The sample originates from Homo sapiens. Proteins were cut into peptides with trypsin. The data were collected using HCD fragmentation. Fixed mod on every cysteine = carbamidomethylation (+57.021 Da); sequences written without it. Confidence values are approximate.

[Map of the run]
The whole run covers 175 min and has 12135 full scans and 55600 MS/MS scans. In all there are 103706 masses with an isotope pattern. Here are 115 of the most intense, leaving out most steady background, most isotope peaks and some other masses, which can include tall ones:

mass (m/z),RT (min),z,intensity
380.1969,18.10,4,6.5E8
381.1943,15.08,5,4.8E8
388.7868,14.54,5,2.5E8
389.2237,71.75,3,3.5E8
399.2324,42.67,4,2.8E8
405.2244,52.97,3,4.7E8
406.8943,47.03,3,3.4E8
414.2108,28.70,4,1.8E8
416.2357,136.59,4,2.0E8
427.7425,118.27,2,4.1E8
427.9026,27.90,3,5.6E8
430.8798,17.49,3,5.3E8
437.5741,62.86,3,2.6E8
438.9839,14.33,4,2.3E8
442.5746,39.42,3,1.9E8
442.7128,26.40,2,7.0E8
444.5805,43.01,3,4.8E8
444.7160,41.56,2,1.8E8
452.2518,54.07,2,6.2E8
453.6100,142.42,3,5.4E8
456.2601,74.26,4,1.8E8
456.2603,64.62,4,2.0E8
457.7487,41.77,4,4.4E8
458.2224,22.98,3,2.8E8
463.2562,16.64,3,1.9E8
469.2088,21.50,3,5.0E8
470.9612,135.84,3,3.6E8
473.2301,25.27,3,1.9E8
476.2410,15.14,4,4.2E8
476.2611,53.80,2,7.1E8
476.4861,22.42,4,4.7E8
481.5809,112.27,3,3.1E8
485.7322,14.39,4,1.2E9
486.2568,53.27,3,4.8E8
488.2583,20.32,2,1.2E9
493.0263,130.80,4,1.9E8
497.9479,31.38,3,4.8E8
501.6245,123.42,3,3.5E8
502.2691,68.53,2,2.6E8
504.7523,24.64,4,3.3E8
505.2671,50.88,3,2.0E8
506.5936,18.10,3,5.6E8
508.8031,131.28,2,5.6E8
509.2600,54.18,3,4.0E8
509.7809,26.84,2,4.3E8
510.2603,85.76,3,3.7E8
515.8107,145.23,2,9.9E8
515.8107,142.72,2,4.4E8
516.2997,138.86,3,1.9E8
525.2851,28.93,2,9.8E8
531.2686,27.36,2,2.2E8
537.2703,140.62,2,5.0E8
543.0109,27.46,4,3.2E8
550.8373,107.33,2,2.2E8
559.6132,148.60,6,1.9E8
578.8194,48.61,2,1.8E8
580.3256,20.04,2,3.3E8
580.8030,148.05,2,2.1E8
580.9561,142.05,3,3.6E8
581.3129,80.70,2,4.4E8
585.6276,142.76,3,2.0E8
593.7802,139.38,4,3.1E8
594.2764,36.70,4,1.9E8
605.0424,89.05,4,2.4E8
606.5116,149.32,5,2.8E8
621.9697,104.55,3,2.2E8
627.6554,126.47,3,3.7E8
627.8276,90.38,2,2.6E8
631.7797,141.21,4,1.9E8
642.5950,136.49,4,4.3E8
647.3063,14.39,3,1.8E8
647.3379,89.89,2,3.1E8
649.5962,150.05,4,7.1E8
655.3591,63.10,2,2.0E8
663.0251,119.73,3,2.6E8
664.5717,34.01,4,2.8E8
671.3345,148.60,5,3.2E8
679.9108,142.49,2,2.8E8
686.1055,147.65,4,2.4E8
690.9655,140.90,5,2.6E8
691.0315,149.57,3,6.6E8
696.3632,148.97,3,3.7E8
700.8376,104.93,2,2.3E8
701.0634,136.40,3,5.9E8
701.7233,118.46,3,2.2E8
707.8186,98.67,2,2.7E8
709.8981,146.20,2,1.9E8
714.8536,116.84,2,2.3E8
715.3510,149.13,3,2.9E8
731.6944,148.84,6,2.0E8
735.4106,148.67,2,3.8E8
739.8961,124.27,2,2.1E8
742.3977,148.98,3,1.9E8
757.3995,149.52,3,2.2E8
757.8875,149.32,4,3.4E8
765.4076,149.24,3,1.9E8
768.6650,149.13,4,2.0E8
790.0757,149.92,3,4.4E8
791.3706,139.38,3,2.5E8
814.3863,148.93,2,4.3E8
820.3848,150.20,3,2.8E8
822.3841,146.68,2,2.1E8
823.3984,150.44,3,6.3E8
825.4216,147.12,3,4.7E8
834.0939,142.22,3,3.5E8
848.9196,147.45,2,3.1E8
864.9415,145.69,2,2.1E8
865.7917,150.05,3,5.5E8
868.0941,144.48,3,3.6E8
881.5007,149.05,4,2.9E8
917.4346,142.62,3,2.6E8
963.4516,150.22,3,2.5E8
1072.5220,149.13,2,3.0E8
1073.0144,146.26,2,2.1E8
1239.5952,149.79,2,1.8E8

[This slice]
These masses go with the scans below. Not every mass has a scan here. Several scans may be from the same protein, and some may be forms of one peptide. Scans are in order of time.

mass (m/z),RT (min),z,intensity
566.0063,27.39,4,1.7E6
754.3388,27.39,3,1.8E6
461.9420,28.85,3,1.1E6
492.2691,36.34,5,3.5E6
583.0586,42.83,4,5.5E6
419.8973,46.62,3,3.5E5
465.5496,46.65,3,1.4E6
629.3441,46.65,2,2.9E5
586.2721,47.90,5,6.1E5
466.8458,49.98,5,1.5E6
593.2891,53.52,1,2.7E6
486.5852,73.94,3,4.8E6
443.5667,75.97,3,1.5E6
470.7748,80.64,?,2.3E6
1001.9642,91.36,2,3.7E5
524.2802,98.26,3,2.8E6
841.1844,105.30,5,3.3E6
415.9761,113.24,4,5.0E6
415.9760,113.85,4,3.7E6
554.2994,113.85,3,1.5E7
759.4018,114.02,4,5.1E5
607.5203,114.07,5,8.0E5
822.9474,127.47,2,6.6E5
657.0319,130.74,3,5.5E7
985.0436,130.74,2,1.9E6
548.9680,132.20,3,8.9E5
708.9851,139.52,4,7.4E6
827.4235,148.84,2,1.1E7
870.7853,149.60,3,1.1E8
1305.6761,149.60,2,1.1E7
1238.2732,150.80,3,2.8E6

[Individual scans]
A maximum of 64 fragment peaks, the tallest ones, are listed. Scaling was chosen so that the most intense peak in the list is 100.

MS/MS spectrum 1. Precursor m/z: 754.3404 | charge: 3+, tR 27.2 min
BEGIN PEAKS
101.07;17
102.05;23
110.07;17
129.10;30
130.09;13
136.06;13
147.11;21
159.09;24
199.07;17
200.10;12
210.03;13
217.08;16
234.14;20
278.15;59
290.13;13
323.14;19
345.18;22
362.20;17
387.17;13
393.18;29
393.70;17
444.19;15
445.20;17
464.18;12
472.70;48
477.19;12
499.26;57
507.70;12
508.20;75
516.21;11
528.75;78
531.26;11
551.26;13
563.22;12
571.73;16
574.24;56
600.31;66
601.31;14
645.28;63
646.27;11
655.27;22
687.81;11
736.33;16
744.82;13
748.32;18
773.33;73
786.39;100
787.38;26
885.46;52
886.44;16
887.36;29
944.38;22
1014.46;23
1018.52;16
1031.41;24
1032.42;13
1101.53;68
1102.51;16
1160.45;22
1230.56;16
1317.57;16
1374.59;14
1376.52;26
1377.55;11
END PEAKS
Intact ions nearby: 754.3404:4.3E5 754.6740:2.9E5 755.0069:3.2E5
Identified fragments:
147.11: y1
234.14: y2
362.20: y3
499.26: y4
600.31: y5
786.39: y6
393.70: y6++
885.46: y7
1101.53: y9
551.26: y9++
1230.56: y10
687.81: y12++
445.20: b3
574.24: b4
645.28: b5
323.14: b5++
773.33: b6
387.17: b6++
444.19: b7++
472.70: b8++
516.21: b9++
129.10: y1-H2O
130.09: y1-NH3
345.18: y3-NH3
736.33: y13-NH3++
464.18: b8-NH3++
507.70: b9-NH3++
571.73: b10-H2O++
748.32: p-H2O+++
199.07: int. SE-H2O
200.10: int. AQ
217.08: int. SE
101.07: imm. Q
102.05: imm. E
110.07: imm. H
159.09: imm. W
Ranked matches:
- RCQEAQNGSESEVWTHQSK: confident

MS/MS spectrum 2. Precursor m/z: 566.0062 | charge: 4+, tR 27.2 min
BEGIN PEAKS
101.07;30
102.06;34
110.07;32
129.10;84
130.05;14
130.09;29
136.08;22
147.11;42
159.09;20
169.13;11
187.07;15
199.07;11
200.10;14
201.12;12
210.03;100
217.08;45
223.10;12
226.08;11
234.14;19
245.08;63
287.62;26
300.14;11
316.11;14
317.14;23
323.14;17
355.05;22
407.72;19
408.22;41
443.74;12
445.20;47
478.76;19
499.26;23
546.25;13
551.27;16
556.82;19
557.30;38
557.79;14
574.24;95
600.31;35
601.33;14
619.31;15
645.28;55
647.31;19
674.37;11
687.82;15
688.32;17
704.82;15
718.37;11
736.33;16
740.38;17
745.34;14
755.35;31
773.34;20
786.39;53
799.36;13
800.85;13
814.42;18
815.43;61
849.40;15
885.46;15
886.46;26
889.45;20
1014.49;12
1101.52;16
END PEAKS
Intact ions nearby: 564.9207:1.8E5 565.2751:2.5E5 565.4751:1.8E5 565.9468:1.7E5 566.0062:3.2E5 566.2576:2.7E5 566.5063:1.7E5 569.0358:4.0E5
The same neutral mass as scan 1, at another charge and at about the same time. The peaks in common include that scan's y1, y2, y4, y5, y6, y7, y9++ and y12++.
Identified fragments:
147.11: y1
234.14: y2
499.26: y4
600.31: y5
786.39: y6
885.46: y7
1014.49: y8
551.27: y9++
687.82: y12++
317.14: b2
445.20: b3
223.10: b3++
574.24: b4
287.62: b4++
645.28: b5
323.14: b5++
773.34: b6
129.10: y1-H2O
130.09: y1-NH3
736.33: y13-NH3++
745.34: a6
101.07: imm. Q
102.06: imm. E
110.07: imm. H
159.09: imm. W
688.32: y12++ M+1
Ranked matches:
- RCQEAQNGSESEVWTHQSK: confident

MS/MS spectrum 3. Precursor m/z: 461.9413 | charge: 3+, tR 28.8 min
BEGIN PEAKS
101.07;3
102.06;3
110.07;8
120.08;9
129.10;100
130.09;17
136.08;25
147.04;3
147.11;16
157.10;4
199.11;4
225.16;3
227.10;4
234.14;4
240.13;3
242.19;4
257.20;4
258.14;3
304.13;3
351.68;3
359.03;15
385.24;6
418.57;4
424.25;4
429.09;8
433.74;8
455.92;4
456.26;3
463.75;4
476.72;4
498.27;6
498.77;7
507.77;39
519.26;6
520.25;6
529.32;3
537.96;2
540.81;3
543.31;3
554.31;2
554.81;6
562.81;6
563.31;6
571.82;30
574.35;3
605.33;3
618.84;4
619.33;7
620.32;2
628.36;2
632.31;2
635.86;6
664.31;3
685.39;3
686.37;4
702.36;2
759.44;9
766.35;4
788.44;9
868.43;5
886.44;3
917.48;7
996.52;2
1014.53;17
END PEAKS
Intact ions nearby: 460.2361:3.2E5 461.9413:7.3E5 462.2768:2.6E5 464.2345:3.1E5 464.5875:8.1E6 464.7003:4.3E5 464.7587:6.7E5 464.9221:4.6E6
Identified fragments:
147.11: y1
788.44: y6
917.48: y7
1014.53: y8
507.77: y8++
571.82: y9++
635.86: y10++
424.25: y10+++
242.19: b2
129.10: y1-H2O
130.09: y1-NH3
258.14: y2-H2O
996.52: y8-H2O
498.77: y8-H2O++
562.81: y9-H2O++
225.16: b2-NH3
102.06: imm. E
563.31: y9-H2O++ M+1
Ranked matches:
- LKKPEAVRWEK: confident

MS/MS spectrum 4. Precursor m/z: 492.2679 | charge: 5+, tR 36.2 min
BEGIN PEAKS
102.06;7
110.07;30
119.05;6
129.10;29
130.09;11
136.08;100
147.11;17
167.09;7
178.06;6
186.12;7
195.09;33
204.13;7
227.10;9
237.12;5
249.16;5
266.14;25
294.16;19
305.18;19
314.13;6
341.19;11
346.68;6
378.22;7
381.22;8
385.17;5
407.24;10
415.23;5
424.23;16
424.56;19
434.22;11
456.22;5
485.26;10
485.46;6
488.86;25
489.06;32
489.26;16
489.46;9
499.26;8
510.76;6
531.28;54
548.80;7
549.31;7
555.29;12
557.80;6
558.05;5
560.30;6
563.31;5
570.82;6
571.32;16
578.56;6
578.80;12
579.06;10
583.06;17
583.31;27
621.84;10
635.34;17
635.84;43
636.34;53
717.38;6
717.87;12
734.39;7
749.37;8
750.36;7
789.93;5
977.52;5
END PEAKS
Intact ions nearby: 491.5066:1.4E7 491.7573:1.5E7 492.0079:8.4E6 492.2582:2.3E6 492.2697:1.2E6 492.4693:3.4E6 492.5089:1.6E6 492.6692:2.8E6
Identified fragments:
147.11: y1
204.13: y2
341.19: y3
456.22: y4
555.29: y5
346.68: y6++
749.37: y7
510.76: y10++
560.30: y11++
563.31: b9++
129.10: y1-H2O
130.09: y1-NH3
186.12: y2-H2O
789.93: b14-NH3++
488.86: p-NH3^5
294.16: int. GHV
407.24: int. IGHV
110.07: imm. H
136.08: imm. Y
489.06: p-NH3^5 M+1
489.26: p-NH3^5 M+2
489.46: p-NH3^5 M+3
Ranked matches:
- KTYVRDKPHVNVGTIGHVDHGK: fairly confident

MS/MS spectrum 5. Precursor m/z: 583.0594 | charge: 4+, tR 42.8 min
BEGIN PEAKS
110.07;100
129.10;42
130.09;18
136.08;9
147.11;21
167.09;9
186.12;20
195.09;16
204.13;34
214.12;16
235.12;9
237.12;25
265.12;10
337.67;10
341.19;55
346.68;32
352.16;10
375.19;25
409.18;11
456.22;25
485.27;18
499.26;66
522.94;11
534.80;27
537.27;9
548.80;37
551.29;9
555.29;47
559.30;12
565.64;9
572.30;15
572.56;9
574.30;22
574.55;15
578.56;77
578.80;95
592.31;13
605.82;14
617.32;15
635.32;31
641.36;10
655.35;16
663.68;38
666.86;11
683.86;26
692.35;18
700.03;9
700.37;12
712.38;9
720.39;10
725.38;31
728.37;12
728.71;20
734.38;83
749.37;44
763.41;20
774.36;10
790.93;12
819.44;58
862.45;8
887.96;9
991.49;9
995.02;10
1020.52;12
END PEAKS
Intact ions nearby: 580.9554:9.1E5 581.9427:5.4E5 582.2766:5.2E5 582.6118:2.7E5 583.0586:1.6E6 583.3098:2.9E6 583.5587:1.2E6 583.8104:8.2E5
Compared with scan 4, the neutral mass is about 128.09 Da lighter. Recurring here: that scan's y1, y2, y3, y4, y5, y6++ and y7. Moved by the same mass, divided by the ion's charge: scan 4's b9++ to 499.26 (b8++ here).
Identified fragments:
147.11: y1
204.13: y2
341.19: y3
456.22: y4
555.29: y5
692.35: y6
346.68: y6++
749.37: y7
375.19: y7++
862.45: y8
1020.52: y10
617.32: y12++
666.86: y13++
522.94: y15+++
565.64: y16+++
265.12: b2
635.32: b5
763.41: b6
499.26: b8++
548.80: b9++
605.82: b10++
655.35: b11++
683.86: b12++
734.38: b13++
790.93: b14++
819.44: b15++
887.96: b16++
592.31: b16+++
995.02: b18++
663.68: b18+++
728.37: b20+++
129.10: y1-H2O
130.09: y1-NH3
186.12: y2-H2O
537.27: y5-H2O
337.67: y6-H2O++
551.29: y11-H2O++
725.38: b13-H2O++
237.12: a2
578.56: p-H2O++++
578.80: p-NH3++++
167.09: int. GH-CO
195.09: int. GH
214.12: int. VN
235.12: int. PH
352.16: int. HVD
409.18: int. GHVD
110.07: imm. H
136.08: imm. Y
728.71: b20+++ M+1
Ranked matches:
- TYVRDKPHVNVGTIGHVDHGK: confident

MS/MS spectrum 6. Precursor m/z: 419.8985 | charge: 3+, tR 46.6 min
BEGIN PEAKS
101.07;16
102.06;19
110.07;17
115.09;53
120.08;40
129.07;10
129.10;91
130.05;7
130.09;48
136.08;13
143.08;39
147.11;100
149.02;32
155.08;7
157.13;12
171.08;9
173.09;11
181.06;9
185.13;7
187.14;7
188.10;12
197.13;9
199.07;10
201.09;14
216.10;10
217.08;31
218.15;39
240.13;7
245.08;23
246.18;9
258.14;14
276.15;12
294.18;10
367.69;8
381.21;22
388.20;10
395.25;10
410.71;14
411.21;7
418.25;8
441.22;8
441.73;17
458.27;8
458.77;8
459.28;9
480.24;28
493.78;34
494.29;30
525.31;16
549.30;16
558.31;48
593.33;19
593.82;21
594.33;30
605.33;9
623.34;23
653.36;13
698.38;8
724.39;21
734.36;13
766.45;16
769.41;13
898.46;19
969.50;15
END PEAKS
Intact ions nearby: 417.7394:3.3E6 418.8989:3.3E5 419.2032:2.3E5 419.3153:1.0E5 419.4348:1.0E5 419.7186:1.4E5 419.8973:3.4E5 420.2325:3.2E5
Identified fragments:
147.11: y1
218.15: y2
458.27: y8++
493.78: y9++
558.31: y10++
593.82: y11++
143.08: b2
129.10: y1-H2O
130.09: y1-NH3
549.30: y10-H2O++
115.09: a2
102.06: imm. E
458.77: y8++ M+1
459.28: y8++ M+2
594.33: y11++ M+1
Ranked matches:
- AAEALVREAEAK: confident

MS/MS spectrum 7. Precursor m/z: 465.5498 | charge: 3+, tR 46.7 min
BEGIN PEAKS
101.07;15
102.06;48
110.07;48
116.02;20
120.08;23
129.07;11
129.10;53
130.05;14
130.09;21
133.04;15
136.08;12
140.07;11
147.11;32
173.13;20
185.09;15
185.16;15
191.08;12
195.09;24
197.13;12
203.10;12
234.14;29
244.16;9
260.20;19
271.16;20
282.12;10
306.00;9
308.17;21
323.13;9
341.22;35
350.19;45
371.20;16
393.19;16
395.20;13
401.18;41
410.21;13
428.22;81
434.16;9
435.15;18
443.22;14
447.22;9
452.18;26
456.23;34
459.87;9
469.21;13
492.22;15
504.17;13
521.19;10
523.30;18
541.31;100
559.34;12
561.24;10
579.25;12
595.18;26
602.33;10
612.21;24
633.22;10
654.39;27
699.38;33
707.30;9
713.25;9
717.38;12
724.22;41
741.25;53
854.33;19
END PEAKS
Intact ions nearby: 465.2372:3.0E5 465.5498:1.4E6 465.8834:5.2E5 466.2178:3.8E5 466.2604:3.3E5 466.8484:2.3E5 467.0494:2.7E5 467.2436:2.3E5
Identified fragments:
147.11: y1
234.14: y2
371.20: y3
428.22: y4
541.31: y5
271.16: y5++
654.39: y6
323.13: b3
452.18: b4
612.21: b5
741.25: b6
854.33: b7
129.10: y1-H2O
130.09: y1-NH3
410.21: y4-H2O
523.30: y5-H2O
434.16: b4-H2O
435.15: b4-NH3
595.18: b5-NH3
724.22: b6-NH3
459.87: p-NH3+++
195.09: int. GH
282.12: int. GHS
308.17: int. LGH
102.06: imm. E
110.07: imm. H
133.04: imm. C(cam)
Ranked matches:
- KGDECELLGHSK, carrying a sodium ion in place of a proton (+21.982 Da) at an undetermined site: fairly confident

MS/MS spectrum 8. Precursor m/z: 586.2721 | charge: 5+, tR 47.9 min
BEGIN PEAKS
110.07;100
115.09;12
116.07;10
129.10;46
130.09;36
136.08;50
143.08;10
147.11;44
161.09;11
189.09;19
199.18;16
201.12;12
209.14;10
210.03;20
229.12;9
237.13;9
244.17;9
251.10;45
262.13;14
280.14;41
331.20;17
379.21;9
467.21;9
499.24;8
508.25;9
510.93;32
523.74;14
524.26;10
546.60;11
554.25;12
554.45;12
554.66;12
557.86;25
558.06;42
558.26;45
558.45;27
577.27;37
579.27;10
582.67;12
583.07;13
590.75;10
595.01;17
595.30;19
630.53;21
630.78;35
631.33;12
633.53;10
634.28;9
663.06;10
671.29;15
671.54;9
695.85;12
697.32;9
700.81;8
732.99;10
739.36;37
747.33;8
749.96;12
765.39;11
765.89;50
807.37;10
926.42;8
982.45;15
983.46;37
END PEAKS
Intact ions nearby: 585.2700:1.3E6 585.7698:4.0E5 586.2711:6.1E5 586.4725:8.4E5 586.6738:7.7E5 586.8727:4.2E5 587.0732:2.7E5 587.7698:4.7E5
Identified fragments:
147.11: y1
524.26: y4
595.30: y5
523.74: y9++
467.21: y12+++
807.37: y21+++
557.86: y24^5
143.08: b2
280.14: b3
379.21: b4
508.25: b5
129.10: y1-H2O
130.09: y1-NH3
262.13: b3-H2O
983.46: b10-H2O
115.09: a2
582.67: p-H2O^5
110.07: imm. H
136.08: imm. Y
558.06: y24^5 M+1
558.26: y24^5 M+2
558.45: y24^5 M+3
Ranked matches:
- AAHVEYSTAARHYAHTDCPGHADYVK: fairly confident

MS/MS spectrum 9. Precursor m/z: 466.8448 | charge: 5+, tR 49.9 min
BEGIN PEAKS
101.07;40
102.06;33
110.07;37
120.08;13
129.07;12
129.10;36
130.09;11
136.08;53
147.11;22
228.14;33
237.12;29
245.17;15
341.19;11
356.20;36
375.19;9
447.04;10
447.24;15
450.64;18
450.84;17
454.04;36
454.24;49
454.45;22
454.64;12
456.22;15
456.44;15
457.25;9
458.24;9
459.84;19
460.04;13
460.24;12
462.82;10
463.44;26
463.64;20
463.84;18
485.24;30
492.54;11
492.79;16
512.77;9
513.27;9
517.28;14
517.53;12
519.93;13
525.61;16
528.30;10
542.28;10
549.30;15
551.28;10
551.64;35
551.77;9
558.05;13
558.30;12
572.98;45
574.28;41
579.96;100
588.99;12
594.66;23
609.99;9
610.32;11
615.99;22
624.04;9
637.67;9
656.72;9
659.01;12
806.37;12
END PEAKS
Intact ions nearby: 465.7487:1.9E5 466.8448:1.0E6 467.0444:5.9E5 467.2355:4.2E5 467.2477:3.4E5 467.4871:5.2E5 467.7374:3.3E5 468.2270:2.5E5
Identified fragments:
147.11: y1
341.19: y3
456.22: y4
375.19: y7++
129.10: y1-H2O
130.09: y1-NH3
237.12: a2
463.44: p-NH3^5
110.07: imm. H
136.08: imm. Y
463.64: p-NH3^5 M+1
463.84: p-NH3^5 M+2
Ranked matches:
- TYVRDKPHVN(deam)VGTIGHVDHGK: doubtful

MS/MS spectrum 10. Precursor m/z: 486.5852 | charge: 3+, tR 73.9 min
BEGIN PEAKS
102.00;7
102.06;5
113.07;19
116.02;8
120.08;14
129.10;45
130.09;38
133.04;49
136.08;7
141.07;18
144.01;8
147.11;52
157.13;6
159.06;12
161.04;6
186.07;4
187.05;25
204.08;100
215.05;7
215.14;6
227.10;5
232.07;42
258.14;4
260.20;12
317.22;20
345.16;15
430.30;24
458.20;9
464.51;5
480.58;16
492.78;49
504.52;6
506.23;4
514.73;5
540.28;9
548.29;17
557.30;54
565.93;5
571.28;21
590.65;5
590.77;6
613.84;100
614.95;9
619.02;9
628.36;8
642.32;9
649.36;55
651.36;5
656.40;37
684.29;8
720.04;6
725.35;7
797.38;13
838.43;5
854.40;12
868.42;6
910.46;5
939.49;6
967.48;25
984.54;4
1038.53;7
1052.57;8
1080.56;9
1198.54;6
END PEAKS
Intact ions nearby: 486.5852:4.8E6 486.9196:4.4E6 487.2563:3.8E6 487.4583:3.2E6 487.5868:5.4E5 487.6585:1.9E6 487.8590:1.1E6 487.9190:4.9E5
Identified fragments:
147.11: y1
260.20: y2
317.22: y3
430.30: y4
656.40: y6
492.78: y9++
557.30: y10++
613.84: y11++
649.36: y12++
232.07: b2
345.16: b3
514.73: b9++
1198.54: b11
129.10: y1-H2O
130.09: y1-NH3
548.29: y10-H2O++
590.77: b11-H2O++
133.04: a1
204.08: a2
480.58: p-H2O+++
227.10: int. PE
458.20: int. EGRD
102.06: imm. E
Ranked matches:
- CALEGRDPELGLK: confident

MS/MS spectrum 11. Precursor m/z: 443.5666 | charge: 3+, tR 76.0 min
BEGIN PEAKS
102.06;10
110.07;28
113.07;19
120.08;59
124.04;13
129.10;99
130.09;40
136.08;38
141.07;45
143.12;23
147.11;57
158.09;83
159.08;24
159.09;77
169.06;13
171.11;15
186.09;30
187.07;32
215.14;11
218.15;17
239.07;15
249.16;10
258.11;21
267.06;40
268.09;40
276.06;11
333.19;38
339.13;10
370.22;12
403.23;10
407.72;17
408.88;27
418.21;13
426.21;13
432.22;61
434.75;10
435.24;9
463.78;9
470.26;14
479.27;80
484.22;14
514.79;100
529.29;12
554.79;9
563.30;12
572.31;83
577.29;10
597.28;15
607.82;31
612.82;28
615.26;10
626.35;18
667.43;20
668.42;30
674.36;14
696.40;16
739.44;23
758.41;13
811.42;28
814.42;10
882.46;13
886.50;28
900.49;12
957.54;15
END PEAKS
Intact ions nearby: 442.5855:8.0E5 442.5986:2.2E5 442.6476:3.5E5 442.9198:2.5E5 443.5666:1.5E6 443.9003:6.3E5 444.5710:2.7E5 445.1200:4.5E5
Identified fragments:
147.11: y1
333.19: y2
470.26: y3
626.35: y4
739.44: y5
370.22: y5++
886.50: y6
957.54: y7
479.27: y7++
514.79: y8++
572.31: y9++
607.82: y10++
186.09: b2
129.10: y1-H2O
130.09: y1-NH3
435.24: y6-NH3++
563.30: y9-H2O++
169.06: b2-NH3
158.09: a2
159.08: int. AD-CO
187.07: int. AD
258.11: int. ADA
403.23: int. AAFL
110.07: imm. H
120.08: imm. F
159.09: imm. W
Ranked matches:
- NADAAFLRHWK: confident

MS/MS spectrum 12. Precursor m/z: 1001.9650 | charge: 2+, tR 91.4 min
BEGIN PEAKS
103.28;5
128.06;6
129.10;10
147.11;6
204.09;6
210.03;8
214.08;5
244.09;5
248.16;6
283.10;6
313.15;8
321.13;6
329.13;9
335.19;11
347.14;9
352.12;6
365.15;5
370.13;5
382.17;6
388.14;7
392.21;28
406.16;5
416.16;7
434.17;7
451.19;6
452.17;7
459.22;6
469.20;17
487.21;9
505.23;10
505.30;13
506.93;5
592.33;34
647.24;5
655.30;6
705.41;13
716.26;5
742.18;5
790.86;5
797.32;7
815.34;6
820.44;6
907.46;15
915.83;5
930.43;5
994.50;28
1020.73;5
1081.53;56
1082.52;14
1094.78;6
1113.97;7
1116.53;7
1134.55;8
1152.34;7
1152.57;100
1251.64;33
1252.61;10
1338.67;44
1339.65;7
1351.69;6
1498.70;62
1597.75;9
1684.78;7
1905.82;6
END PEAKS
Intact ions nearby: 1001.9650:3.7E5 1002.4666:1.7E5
Identified fragments:
147.11: y1
248.16: y2
335.19: y3
392.21: y4
505.30: y5
592.33: y6
705.41: y7
820.44: y8
907.46: y9
994.50: y10
1081.53: y11
1152.57: y12
1251.64: y13
1338.67: y14
1498.70: y15
1597.75: y16
1684.78: y17
406.16: b5
505.23: b6
129.10: y1-H2O
1134.55: y12-H2O
790.86: y16-NH3++
214.08: b3-H2O
388.14: b5-H2O
487.21: b6-H2O
647.24: b7-H2O
329.13: int. SVC-H2O
347.14: int. SVC
434.17: int. SSVC
Ranked matches:
- GSSSSVCSVASSSDISLGSTK: confident

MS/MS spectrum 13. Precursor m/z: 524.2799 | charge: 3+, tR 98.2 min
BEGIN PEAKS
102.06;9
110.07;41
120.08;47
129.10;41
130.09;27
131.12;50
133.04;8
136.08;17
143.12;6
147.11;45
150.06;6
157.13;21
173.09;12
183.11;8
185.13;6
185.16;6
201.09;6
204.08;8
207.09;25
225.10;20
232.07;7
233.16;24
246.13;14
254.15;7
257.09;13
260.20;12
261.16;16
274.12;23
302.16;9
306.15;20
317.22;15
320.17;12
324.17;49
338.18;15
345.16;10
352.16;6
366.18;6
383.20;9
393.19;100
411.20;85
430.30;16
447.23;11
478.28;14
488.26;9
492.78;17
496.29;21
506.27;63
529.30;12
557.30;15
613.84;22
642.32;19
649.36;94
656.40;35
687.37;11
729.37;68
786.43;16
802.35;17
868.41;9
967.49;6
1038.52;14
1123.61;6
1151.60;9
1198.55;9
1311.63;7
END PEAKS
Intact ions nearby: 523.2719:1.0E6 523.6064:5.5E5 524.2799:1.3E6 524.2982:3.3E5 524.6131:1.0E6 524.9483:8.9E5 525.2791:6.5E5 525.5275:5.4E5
Against scan 10, the neutral mass is about 113.08 Da heavier. The peaks in common include scan 10's y2, y3, y4, y6, y9++, y10++, y11++ and y12++. Shifted by that mass: that scan's b2 to 345.16 (b3 here), b11 to 1311.63 (b12 here).
Identified fragments:
147.11: y1
260.20: y2
317.22: y3
430.30: y4
656.40: y6
492.78: y9++
557.30: y10++
613.84: y11++
649.36: y12++
729.37: y13++
274.12: b2
345.16: b3
1311.63: b12
129.10: y1-H2O
130.09: y1-NH3
246.13: a2
102.06: imm. E
133.04: imm. C(cam)
Ranked matches:
- LCALEGRDPELGLK: confident

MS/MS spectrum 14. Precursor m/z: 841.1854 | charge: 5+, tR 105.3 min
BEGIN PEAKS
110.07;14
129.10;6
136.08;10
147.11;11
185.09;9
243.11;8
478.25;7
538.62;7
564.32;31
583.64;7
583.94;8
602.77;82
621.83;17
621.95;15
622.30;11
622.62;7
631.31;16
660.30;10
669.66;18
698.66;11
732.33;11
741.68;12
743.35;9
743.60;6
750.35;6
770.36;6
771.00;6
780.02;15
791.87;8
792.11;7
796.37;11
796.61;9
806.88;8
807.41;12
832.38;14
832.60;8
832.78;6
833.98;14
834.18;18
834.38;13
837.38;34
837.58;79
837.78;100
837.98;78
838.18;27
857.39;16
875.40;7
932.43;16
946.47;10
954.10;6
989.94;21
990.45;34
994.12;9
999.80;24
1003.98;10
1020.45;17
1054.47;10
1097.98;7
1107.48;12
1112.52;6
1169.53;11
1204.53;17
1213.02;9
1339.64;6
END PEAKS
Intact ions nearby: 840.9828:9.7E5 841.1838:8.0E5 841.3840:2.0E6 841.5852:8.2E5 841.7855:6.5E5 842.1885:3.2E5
Identified fragments: none made
Ranked matches: unknown

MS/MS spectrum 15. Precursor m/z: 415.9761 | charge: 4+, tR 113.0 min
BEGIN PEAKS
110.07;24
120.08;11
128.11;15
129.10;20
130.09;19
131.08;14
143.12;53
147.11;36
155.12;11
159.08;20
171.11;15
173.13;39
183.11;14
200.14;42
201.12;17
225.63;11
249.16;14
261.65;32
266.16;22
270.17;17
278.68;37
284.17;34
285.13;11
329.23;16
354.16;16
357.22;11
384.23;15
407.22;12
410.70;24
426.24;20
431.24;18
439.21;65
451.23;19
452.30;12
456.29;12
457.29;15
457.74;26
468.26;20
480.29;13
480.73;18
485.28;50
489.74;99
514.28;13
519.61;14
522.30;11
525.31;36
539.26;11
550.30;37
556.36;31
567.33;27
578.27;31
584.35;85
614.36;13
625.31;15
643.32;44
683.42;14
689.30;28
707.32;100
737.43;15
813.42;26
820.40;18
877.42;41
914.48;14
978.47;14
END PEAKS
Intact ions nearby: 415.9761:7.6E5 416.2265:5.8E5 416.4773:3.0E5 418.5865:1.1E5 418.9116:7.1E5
Identified fragments:
147.11: y1
284.17: y2
431.24: y3
578.27: y4
707.32: y5
354.16: y5++
820.40: y6
410.70: y6++
877.42: y7
439.21: y7++
978.47: y8
489.74: y8++
384.23: b3
485.28: b4
584.35: b5
683.42: b6
129.10: y1-H2O
130.09: y1-NH3
266.16: y2-H2O
514.28: y4-CH4SO
643.32: y5-CH4SO
689.30: y5-H2O
813.42: y7-CH4SO
407.22: y7-CH4SO++
914.48: y8-CH4SO
457.74: y8-CH4SO++
480.73: y8-H2O++
468.26: b4-NH3
567.33: b5-NH3
200.14: a2
457.29: a4
556.36: a5
131.08: int. TG-CO
143.12: int. GI-CO
159.08: int. TG
171.11: int. GI
173.13: int. TV-CO
183.11: int. TV-H2O
201.12: int. TV
285.13: int. FH
357.22: int. RTV
456.29: int. RTVV
110.07: imm. H
120.08: imm. F
Ranked matches:
- NIRTVVTGIEM(ox)FHK: confident

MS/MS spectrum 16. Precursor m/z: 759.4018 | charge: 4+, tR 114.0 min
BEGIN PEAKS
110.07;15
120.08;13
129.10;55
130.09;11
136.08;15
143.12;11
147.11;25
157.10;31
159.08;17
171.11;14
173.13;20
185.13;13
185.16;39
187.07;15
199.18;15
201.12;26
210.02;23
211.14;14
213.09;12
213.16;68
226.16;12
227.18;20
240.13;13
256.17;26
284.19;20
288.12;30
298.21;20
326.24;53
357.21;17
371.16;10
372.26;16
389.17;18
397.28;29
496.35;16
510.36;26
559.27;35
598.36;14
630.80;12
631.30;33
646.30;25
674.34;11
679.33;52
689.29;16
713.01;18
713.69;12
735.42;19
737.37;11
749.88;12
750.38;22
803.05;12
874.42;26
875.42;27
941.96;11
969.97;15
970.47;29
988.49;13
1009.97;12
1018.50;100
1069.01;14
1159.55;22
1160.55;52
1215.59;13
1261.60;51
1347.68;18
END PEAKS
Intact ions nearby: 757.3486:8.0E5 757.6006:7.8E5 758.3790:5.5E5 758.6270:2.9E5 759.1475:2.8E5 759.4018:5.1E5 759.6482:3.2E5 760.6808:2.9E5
Identified fragments:
147.11: y1
372.26: y3
598.36: y5
735.42: y6
1347.68: y12
674.34: y12++
969.97: y18++
1018.50: y19++
679.33: y19+++
1069.01: y20++
713.01: y20+++
213.16: b2
326.24: b3
510.36: b5
129.10: y1-H2O
130.09: y1-NH3
1009.97: y19-NH3++
185.16: a2
288.12: int. TGE
298.21: int. LLA
389.17: int. TGET
397.28: int. LLAV
110.07: imm. H
970.47: y18++ M+1
Ranked matches:
- VILLAVTGETPGGPNEHPATLDDHPEPKK at M+2: fairly confident

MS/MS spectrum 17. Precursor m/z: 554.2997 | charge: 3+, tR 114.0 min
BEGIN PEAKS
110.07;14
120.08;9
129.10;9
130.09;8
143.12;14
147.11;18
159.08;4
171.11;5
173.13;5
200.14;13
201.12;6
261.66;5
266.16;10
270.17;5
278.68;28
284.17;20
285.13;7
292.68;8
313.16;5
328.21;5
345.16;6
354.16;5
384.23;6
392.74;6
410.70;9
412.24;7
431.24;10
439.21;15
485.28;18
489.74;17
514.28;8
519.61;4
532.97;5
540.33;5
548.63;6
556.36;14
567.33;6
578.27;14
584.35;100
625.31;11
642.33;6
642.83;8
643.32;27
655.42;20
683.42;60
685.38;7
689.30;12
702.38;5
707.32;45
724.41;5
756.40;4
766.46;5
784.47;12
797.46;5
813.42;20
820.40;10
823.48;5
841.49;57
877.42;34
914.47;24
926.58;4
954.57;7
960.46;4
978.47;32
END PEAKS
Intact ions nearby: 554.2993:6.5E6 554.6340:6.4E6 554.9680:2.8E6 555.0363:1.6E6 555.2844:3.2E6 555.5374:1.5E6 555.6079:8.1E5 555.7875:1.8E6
Same neutral mass as scan 15, in a different charge state. Shared peaks include that scan's y5, y5++, y6, y6++, y7, y7++, y8 and y8++.
Identified fragments:
147.11: y1
284.17: y2
431.24: y3
578.27: y4
707.32: y5
354.16: y5++
820.40: y6
410.70: y6++
877.42: y7
439.21: y7++
978.47: y8
489.74: y8++
384.23: b3
485.28: b4
584.35: b5
292.68: b5++
683.42: b6
784.47: b7
392.74: b7++
841.49: b8
954.57: b9
129.10: y1-H2O
130.09: y1-NH3
266.16: y2-H2O
514.28: y4-CH4SO
643.32: y5-CH4SO
689.30: y5-H2O
345.16: y5-H2O++
756.40: y6-CH4SO
914.47: y8-CH4SO
960.46: y8-H2O
567.33: b5-NH3
766.46: b7-H2O
823.48: b8-H2O
412.24: b8-H2O++
200.14: a2
556.36: a5
655.42: a6
926.58: a9
532.97: p-CH4SO+++
548.63: p-NH3+++
143.12: int. GI-CO
159.08: int. TG
171.11: int. GI
173.13: int. TV-CO
201.12: int. TV
285.13: int. FH
110.07: imm. H
120.08: imm. F
Ranked matches:
- NIRTVVTGIEM(ox)FHK: confident

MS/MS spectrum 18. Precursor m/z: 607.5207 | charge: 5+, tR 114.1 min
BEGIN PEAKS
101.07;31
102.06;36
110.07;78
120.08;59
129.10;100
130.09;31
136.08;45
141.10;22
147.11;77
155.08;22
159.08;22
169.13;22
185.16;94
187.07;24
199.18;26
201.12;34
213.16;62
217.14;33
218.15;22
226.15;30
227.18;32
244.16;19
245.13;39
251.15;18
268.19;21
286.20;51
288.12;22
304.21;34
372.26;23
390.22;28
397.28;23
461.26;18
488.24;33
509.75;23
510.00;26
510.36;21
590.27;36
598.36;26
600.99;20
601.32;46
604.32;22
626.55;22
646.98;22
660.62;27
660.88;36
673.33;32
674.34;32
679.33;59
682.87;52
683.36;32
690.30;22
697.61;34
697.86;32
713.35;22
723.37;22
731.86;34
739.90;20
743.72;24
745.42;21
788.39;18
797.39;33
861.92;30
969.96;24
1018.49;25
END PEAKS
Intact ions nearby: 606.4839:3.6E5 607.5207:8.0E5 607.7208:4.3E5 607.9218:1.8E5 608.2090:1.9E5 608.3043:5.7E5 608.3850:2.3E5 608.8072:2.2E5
Identified fragments:
147.11: y1
372.26: y3
598.36: y5
674.34: y12++
969.96: y18++
646.98: y18+++
1018.49: y19++
679.33: y19+++
213.16: b2
510.36: b5
129.10: y1-H2O
130.09: y1-NH3
185.16: a2
288.12: int. TGE
397.28: int. LLAV
102.06: imm. E
110.07: imm. H
Ranked matches:
- VILLAVTGETPGGPNEHPATLDDHPEPKK at M+1: fairly confident

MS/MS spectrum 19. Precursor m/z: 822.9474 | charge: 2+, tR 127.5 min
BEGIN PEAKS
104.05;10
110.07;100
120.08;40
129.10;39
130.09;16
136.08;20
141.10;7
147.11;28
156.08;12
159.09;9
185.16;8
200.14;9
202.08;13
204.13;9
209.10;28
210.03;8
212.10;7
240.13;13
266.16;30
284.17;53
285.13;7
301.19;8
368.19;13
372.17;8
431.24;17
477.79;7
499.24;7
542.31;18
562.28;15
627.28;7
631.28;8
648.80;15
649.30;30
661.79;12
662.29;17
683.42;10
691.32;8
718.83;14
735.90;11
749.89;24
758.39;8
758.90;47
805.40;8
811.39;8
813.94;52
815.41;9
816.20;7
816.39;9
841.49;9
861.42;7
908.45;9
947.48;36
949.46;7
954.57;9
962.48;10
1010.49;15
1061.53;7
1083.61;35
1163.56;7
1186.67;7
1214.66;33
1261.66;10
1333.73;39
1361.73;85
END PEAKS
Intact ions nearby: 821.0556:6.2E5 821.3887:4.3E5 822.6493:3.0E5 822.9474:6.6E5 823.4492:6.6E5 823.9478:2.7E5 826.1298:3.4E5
Against scan 15, the neutral mass is about 16.00 Da lighter. Shared peaks include that scan's b6, y1, y2 and y3. Shifted by that mass: that scan's y4 to 562.28, y5 to 691.32, y7 to 861.42, y8 to 962.48.
Identified fragments:
147.11: y1
284.17: y2
431.24: y3
562.28: y4
691.32: y5
861.42: y7
962.48: y8
1061.53: y9
1261.66: y11
683.42: b6
841.49: b8
954.57: b9
477.79: b9++
1083.61: b10
542.31: b10++
1214.66: b11
1361.73: b12
749.89: b13++
129.10: y1-H2O
130.09: y1-NH3
266.16: y2-H2O
200.14: a2
1333.73: a12
813.94: p-H2O++
285.13: int. FH
104.05: imm. M
110.07: imm. H
120.08: imm. F
Ranked matches:
- NIRTVVTGIEMFHK: confident

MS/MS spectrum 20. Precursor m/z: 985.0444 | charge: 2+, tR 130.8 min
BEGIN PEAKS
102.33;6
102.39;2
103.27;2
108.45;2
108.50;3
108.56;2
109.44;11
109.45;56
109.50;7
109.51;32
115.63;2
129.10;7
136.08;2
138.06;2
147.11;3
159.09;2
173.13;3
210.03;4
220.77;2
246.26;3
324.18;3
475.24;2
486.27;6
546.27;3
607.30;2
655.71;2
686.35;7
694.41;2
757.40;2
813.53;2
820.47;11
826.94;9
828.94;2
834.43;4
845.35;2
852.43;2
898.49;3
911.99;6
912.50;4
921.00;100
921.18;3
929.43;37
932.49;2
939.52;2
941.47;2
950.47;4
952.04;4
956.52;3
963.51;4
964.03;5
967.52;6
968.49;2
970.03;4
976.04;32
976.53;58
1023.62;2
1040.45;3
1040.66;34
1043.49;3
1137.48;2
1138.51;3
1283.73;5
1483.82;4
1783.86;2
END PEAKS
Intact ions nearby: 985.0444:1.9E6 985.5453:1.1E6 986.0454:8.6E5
Identified fragments:
147.11: y1
813.53: y8
1040.66: y10
1283.73: y13
1483.82: y15
820.47: y16++
486.27: b4
686.35: b6
757.40: b7
929.43: b9
1043.49: b10
607.30: b12++
826.94: b16++
911.99: b18++
129.10: y1-H2O
1023.62: y10-NH3
173.13: a2
976.04: p-H2O++
976.53: p-NH3++
Ranked matches:
- SLERAEAGDNLGALVRGLK: confident

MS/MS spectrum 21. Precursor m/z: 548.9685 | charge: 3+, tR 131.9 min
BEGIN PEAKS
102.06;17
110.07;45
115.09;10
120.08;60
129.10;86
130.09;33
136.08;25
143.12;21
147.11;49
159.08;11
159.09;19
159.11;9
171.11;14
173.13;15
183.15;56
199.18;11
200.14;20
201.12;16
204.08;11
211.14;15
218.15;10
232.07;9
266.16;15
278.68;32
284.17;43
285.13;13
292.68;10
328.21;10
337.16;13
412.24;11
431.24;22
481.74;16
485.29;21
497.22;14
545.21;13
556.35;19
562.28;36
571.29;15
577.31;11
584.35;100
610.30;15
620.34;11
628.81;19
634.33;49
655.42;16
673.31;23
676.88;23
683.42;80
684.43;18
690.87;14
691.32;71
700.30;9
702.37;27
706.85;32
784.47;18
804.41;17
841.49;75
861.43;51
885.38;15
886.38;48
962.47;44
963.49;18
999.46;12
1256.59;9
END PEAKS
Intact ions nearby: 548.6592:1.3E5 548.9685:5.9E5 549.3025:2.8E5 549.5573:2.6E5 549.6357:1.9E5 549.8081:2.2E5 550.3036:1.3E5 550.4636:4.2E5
The same neutral mass as scan 19, in a different charge state, but 4 min later. Recurring here: scan 19's b8, y1, y2, y3, y4, y5, y7 and y8.
Identified fragments:
147.11: y1
284.17: y2
431.24: y3
562.28: y4
691.32: y5
804.41: y6
861.43: y7
962.47: y8
481.74: y8++
485.29: b4
584.35: b5
292.68: b5++
683.42: b6
784.47: b7
841.49: b8
129.10: y1-H2O
130.09: y1-NH3
266.16: y2-H2O
673.31: y5-H2O
337.16: y5-H2O++
412.24: b8-H2O++
200.14: a2
556.35: a5
655.42: a6
143.12: int. GI-CO
159.08: int. TG
171.11: int. GI
173.13: int. TV-CO
201.12: int. TV
285.13: int. FH
545.21: int. EMFH
102.06: imm. E
110.07: imm. H
120.08: imm. F
Ranked matches:
- NIRTVVTGIEMFHK: confident

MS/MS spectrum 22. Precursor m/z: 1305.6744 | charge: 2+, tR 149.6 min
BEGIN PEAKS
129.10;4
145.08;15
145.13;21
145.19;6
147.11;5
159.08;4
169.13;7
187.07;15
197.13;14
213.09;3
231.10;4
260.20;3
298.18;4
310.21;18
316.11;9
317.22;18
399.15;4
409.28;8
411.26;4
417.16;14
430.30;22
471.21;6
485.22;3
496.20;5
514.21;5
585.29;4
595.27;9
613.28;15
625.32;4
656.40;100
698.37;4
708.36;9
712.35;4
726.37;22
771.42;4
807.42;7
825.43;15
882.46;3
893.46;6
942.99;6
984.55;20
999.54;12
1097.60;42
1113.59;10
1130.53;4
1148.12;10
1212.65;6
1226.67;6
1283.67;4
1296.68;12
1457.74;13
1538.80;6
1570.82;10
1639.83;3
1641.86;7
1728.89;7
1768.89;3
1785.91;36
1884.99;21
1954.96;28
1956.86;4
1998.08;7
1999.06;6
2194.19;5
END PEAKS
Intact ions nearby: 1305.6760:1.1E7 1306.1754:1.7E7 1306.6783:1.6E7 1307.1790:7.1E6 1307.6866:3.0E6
Against scan 13, this peptide measures about 1039.52 Da heavier. Recurring here: that scan's y1, y2, y3, y4 and y6.
Identified fragments:
147.11: y1
260.20: y2
317.22: y3
430.30: y4
656.40: y6
771.42: y7
984.55: y9
1113.59: y10
1226.67: y11
1457.74: y13
1570.82: y14
1641.86: y15
1728.89: y16
1785.91: y17
893.46: y17++
1884.99: y18
942.99: y18++
1998.08: y19
999.54: y19++
2194.19: y21
1097.60: y21++
1148.12: y22++
1212.65: y23++
187.07: b2
316.11: b3
417.16: b4
514.21: b5
613.28: b6
726.37: b7
825.43: b8
882.46: b9
1954.96: b19
1768.89: y17-NH3
399.15: b4-H2O
496.20: b5-H2O
595.27: b6-H2O
708.36: b7-H2O
807.42: b8-H2O
159.08: a2
585.29: a6
698.37: a7
1296.68: p-H2O++
169.13: int. PV-CO
197.13: int. PV
213.09: int. DP
231.10: int. ET
298.18: int. TPV
310.21: int. PVI
409.28: int. PVIV
411.26: int. TPVI
Ranked matches:
- GEETPVIVGSALCALEGRDPELGLK: confident

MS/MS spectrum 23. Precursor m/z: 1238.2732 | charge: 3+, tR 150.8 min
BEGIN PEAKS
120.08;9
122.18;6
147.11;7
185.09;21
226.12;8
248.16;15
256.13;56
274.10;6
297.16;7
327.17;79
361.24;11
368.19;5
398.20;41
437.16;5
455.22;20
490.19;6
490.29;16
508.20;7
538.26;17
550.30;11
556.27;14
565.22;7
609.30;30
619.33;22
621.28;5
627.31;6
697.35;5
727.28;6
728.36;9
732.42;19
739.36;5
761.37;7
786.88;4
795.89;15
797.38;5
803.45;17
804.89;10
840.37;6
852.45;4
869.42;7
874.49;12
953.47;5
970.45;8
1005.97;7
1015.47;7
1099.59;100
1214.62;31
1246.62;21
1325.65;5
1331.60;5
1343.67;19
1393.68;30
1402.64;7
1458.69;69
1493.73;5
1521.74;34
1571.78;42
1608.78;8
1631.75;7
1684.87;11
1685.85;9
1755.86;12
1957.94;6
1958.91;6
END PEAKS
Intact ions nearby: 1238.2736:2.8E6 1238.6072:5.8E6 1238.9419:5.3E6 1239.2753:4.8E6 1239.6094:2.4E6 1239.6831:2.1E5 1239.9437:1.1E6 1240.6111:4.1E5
Identified fragments:
147.11: y1
248.16: y2
361.24: y3
490.29: y4
619.33: y5
732.42: y6
803.45: y7
874.49: y8
1099.59: y10
550.30: y10++
1214.62: y11
1343.67: y12
1458.69: y13
1571.78: y14
1684.87: y15
185.09: b2
256.13: b3
327.17: b4
398.20: b5
455.22: b6
556.27: b7
627.31: b8
728.36: b9
1246.62: b13
1393.68: b14
697.35: b14++
1521.74: b15
761.37: b15++
1608.78: b16
804.89: b16++
1325.65: y12-H2O
538.26: b7-H2O
609.30: b8-H2O
797.38: b10-H2O
795.89: b16-H2O++
869.42: b17-H2O++
970.45: b19-H2O++
1005.97: b20-H2O++
226.12: int. PQ
274.10: int. SDA
297.16: int. PQA
368.19: int. PQAA
437.16: int. SFSD
120.08: imm. F
Ranked matches:
- (ac)-AAAAAGTATSQRFFQSFSDALIDEDPQAALEELTK: confident

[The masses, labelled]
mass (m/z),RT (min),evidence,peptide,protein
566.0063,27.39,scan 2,RCQEAQNGSESEVWTHQSK,SUGT1
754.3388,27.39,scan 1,RCQEAQNGSESEVWTHQSK,SUGT1
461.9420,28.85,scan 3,LKKPEAVRWEK,SUGT1
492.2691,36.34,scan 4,KTYVRDKPHVNVGTIGHVDHGK,TUFM
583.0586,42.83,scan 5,TYVRDKPHVNVGTIGHVDHGK,TUFM
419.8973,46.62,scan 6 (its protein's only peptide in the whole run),AAEALVREAEAK,LAMA1 (rests on one peptide)
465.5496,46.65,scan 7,KGDECELLGHSK + a sodium ion in place of a proton (+21.982 Da) (site open),TUFM
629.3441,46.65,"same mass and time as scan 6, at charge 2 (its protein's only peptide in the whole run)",AAEALVREAEAK,LAMA1 (rests on one peptide)
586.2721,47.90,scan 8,AAHVEYSTAARHYAHTDCPGHADYVK,TUFM
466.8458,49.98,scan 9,TYVRDKPHVN(deam)VGTIGHVDHGK (only a guess),"TUFM, if the peptide is right"
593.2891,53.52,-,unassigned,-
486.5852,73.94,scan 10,CALEGRDPELGLK,TUFM
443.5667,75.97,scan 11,NADAAFLRHWK,HECTD1
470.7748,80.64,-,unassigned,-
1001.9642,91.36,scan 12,GSSSSVCSVASSSDISLGSTK,HECTD1
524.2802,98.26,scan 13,LCALEGRDPELGLK,TUFM
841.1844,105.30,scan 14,unassigned,-
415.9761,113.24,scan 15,NIRTVVTGIEM(ox)FHK,TUFM
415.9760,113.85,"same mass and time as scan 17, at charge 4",NIRTVVTGIEM(ox)FHK,TUFM
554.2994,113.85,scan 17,NIRTVVTGIEM(ox)FHK,TUFM
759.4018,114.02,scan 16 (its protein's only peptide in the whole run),VILLAVTGETPGGPNEHPATLDDHPEPKK at M+2,FGD4 (rests on one peptide)
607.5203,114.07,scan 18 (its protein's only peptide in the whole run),VILLAVTGETPGGPNEHPATLDDHPEPKK at M+1,FGD4 (rests on one peptide)
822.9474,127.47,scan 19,NIRTVVTGIEMFHK,TUFM
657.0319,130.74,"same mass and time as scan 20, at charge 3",SLERAEAGDNLGALVRGLK,TUFM
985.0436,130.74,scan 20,SLERAEAGDNLGALVRGLK,TUFM
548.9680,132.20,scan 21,NIRTVVTGIEMFHK,TUFM
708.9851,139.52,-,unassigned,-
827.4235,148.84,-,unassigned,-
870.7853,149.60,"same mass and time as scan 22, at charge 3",GEETPVIVGSALCALEGRDPELGLK,TUFM
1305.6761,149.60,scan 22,GEETPVIVGSALCALEGRDPELGLK,TUFM
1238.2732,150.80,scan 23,(ac)-AAAAAGTATSQRFFQSFSDALIDEDPQAALEELTK,SUGT1

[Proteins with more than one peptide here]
- Scans 1, 2, 3 and 23: 3 peptides of Protein SGT1 homolog (SUGT1, Q9Y2Z0). These scans cover residues 2-36, 153-171 and 246-256 of its 365 residues.
- Scans 4, 5, 7, 8, 10, 13, 15, 17, 19, 20, 21 and 22: 9 peptides of Elongation factor Tu, mitochondrial (TUFM, P49411). These scans cover residues 52-73, 113-138, 213-237 and 289-333 of its 455 residues. Scan 9 may belong here too.
- Scans 11 and 12: 2 peptides of E3 ubiquitin-protein ligase HECTD1 (HECTD1, Q9ULT8). These scans cover residues 1383-1403 and 1920-1930 of its 2610 residues.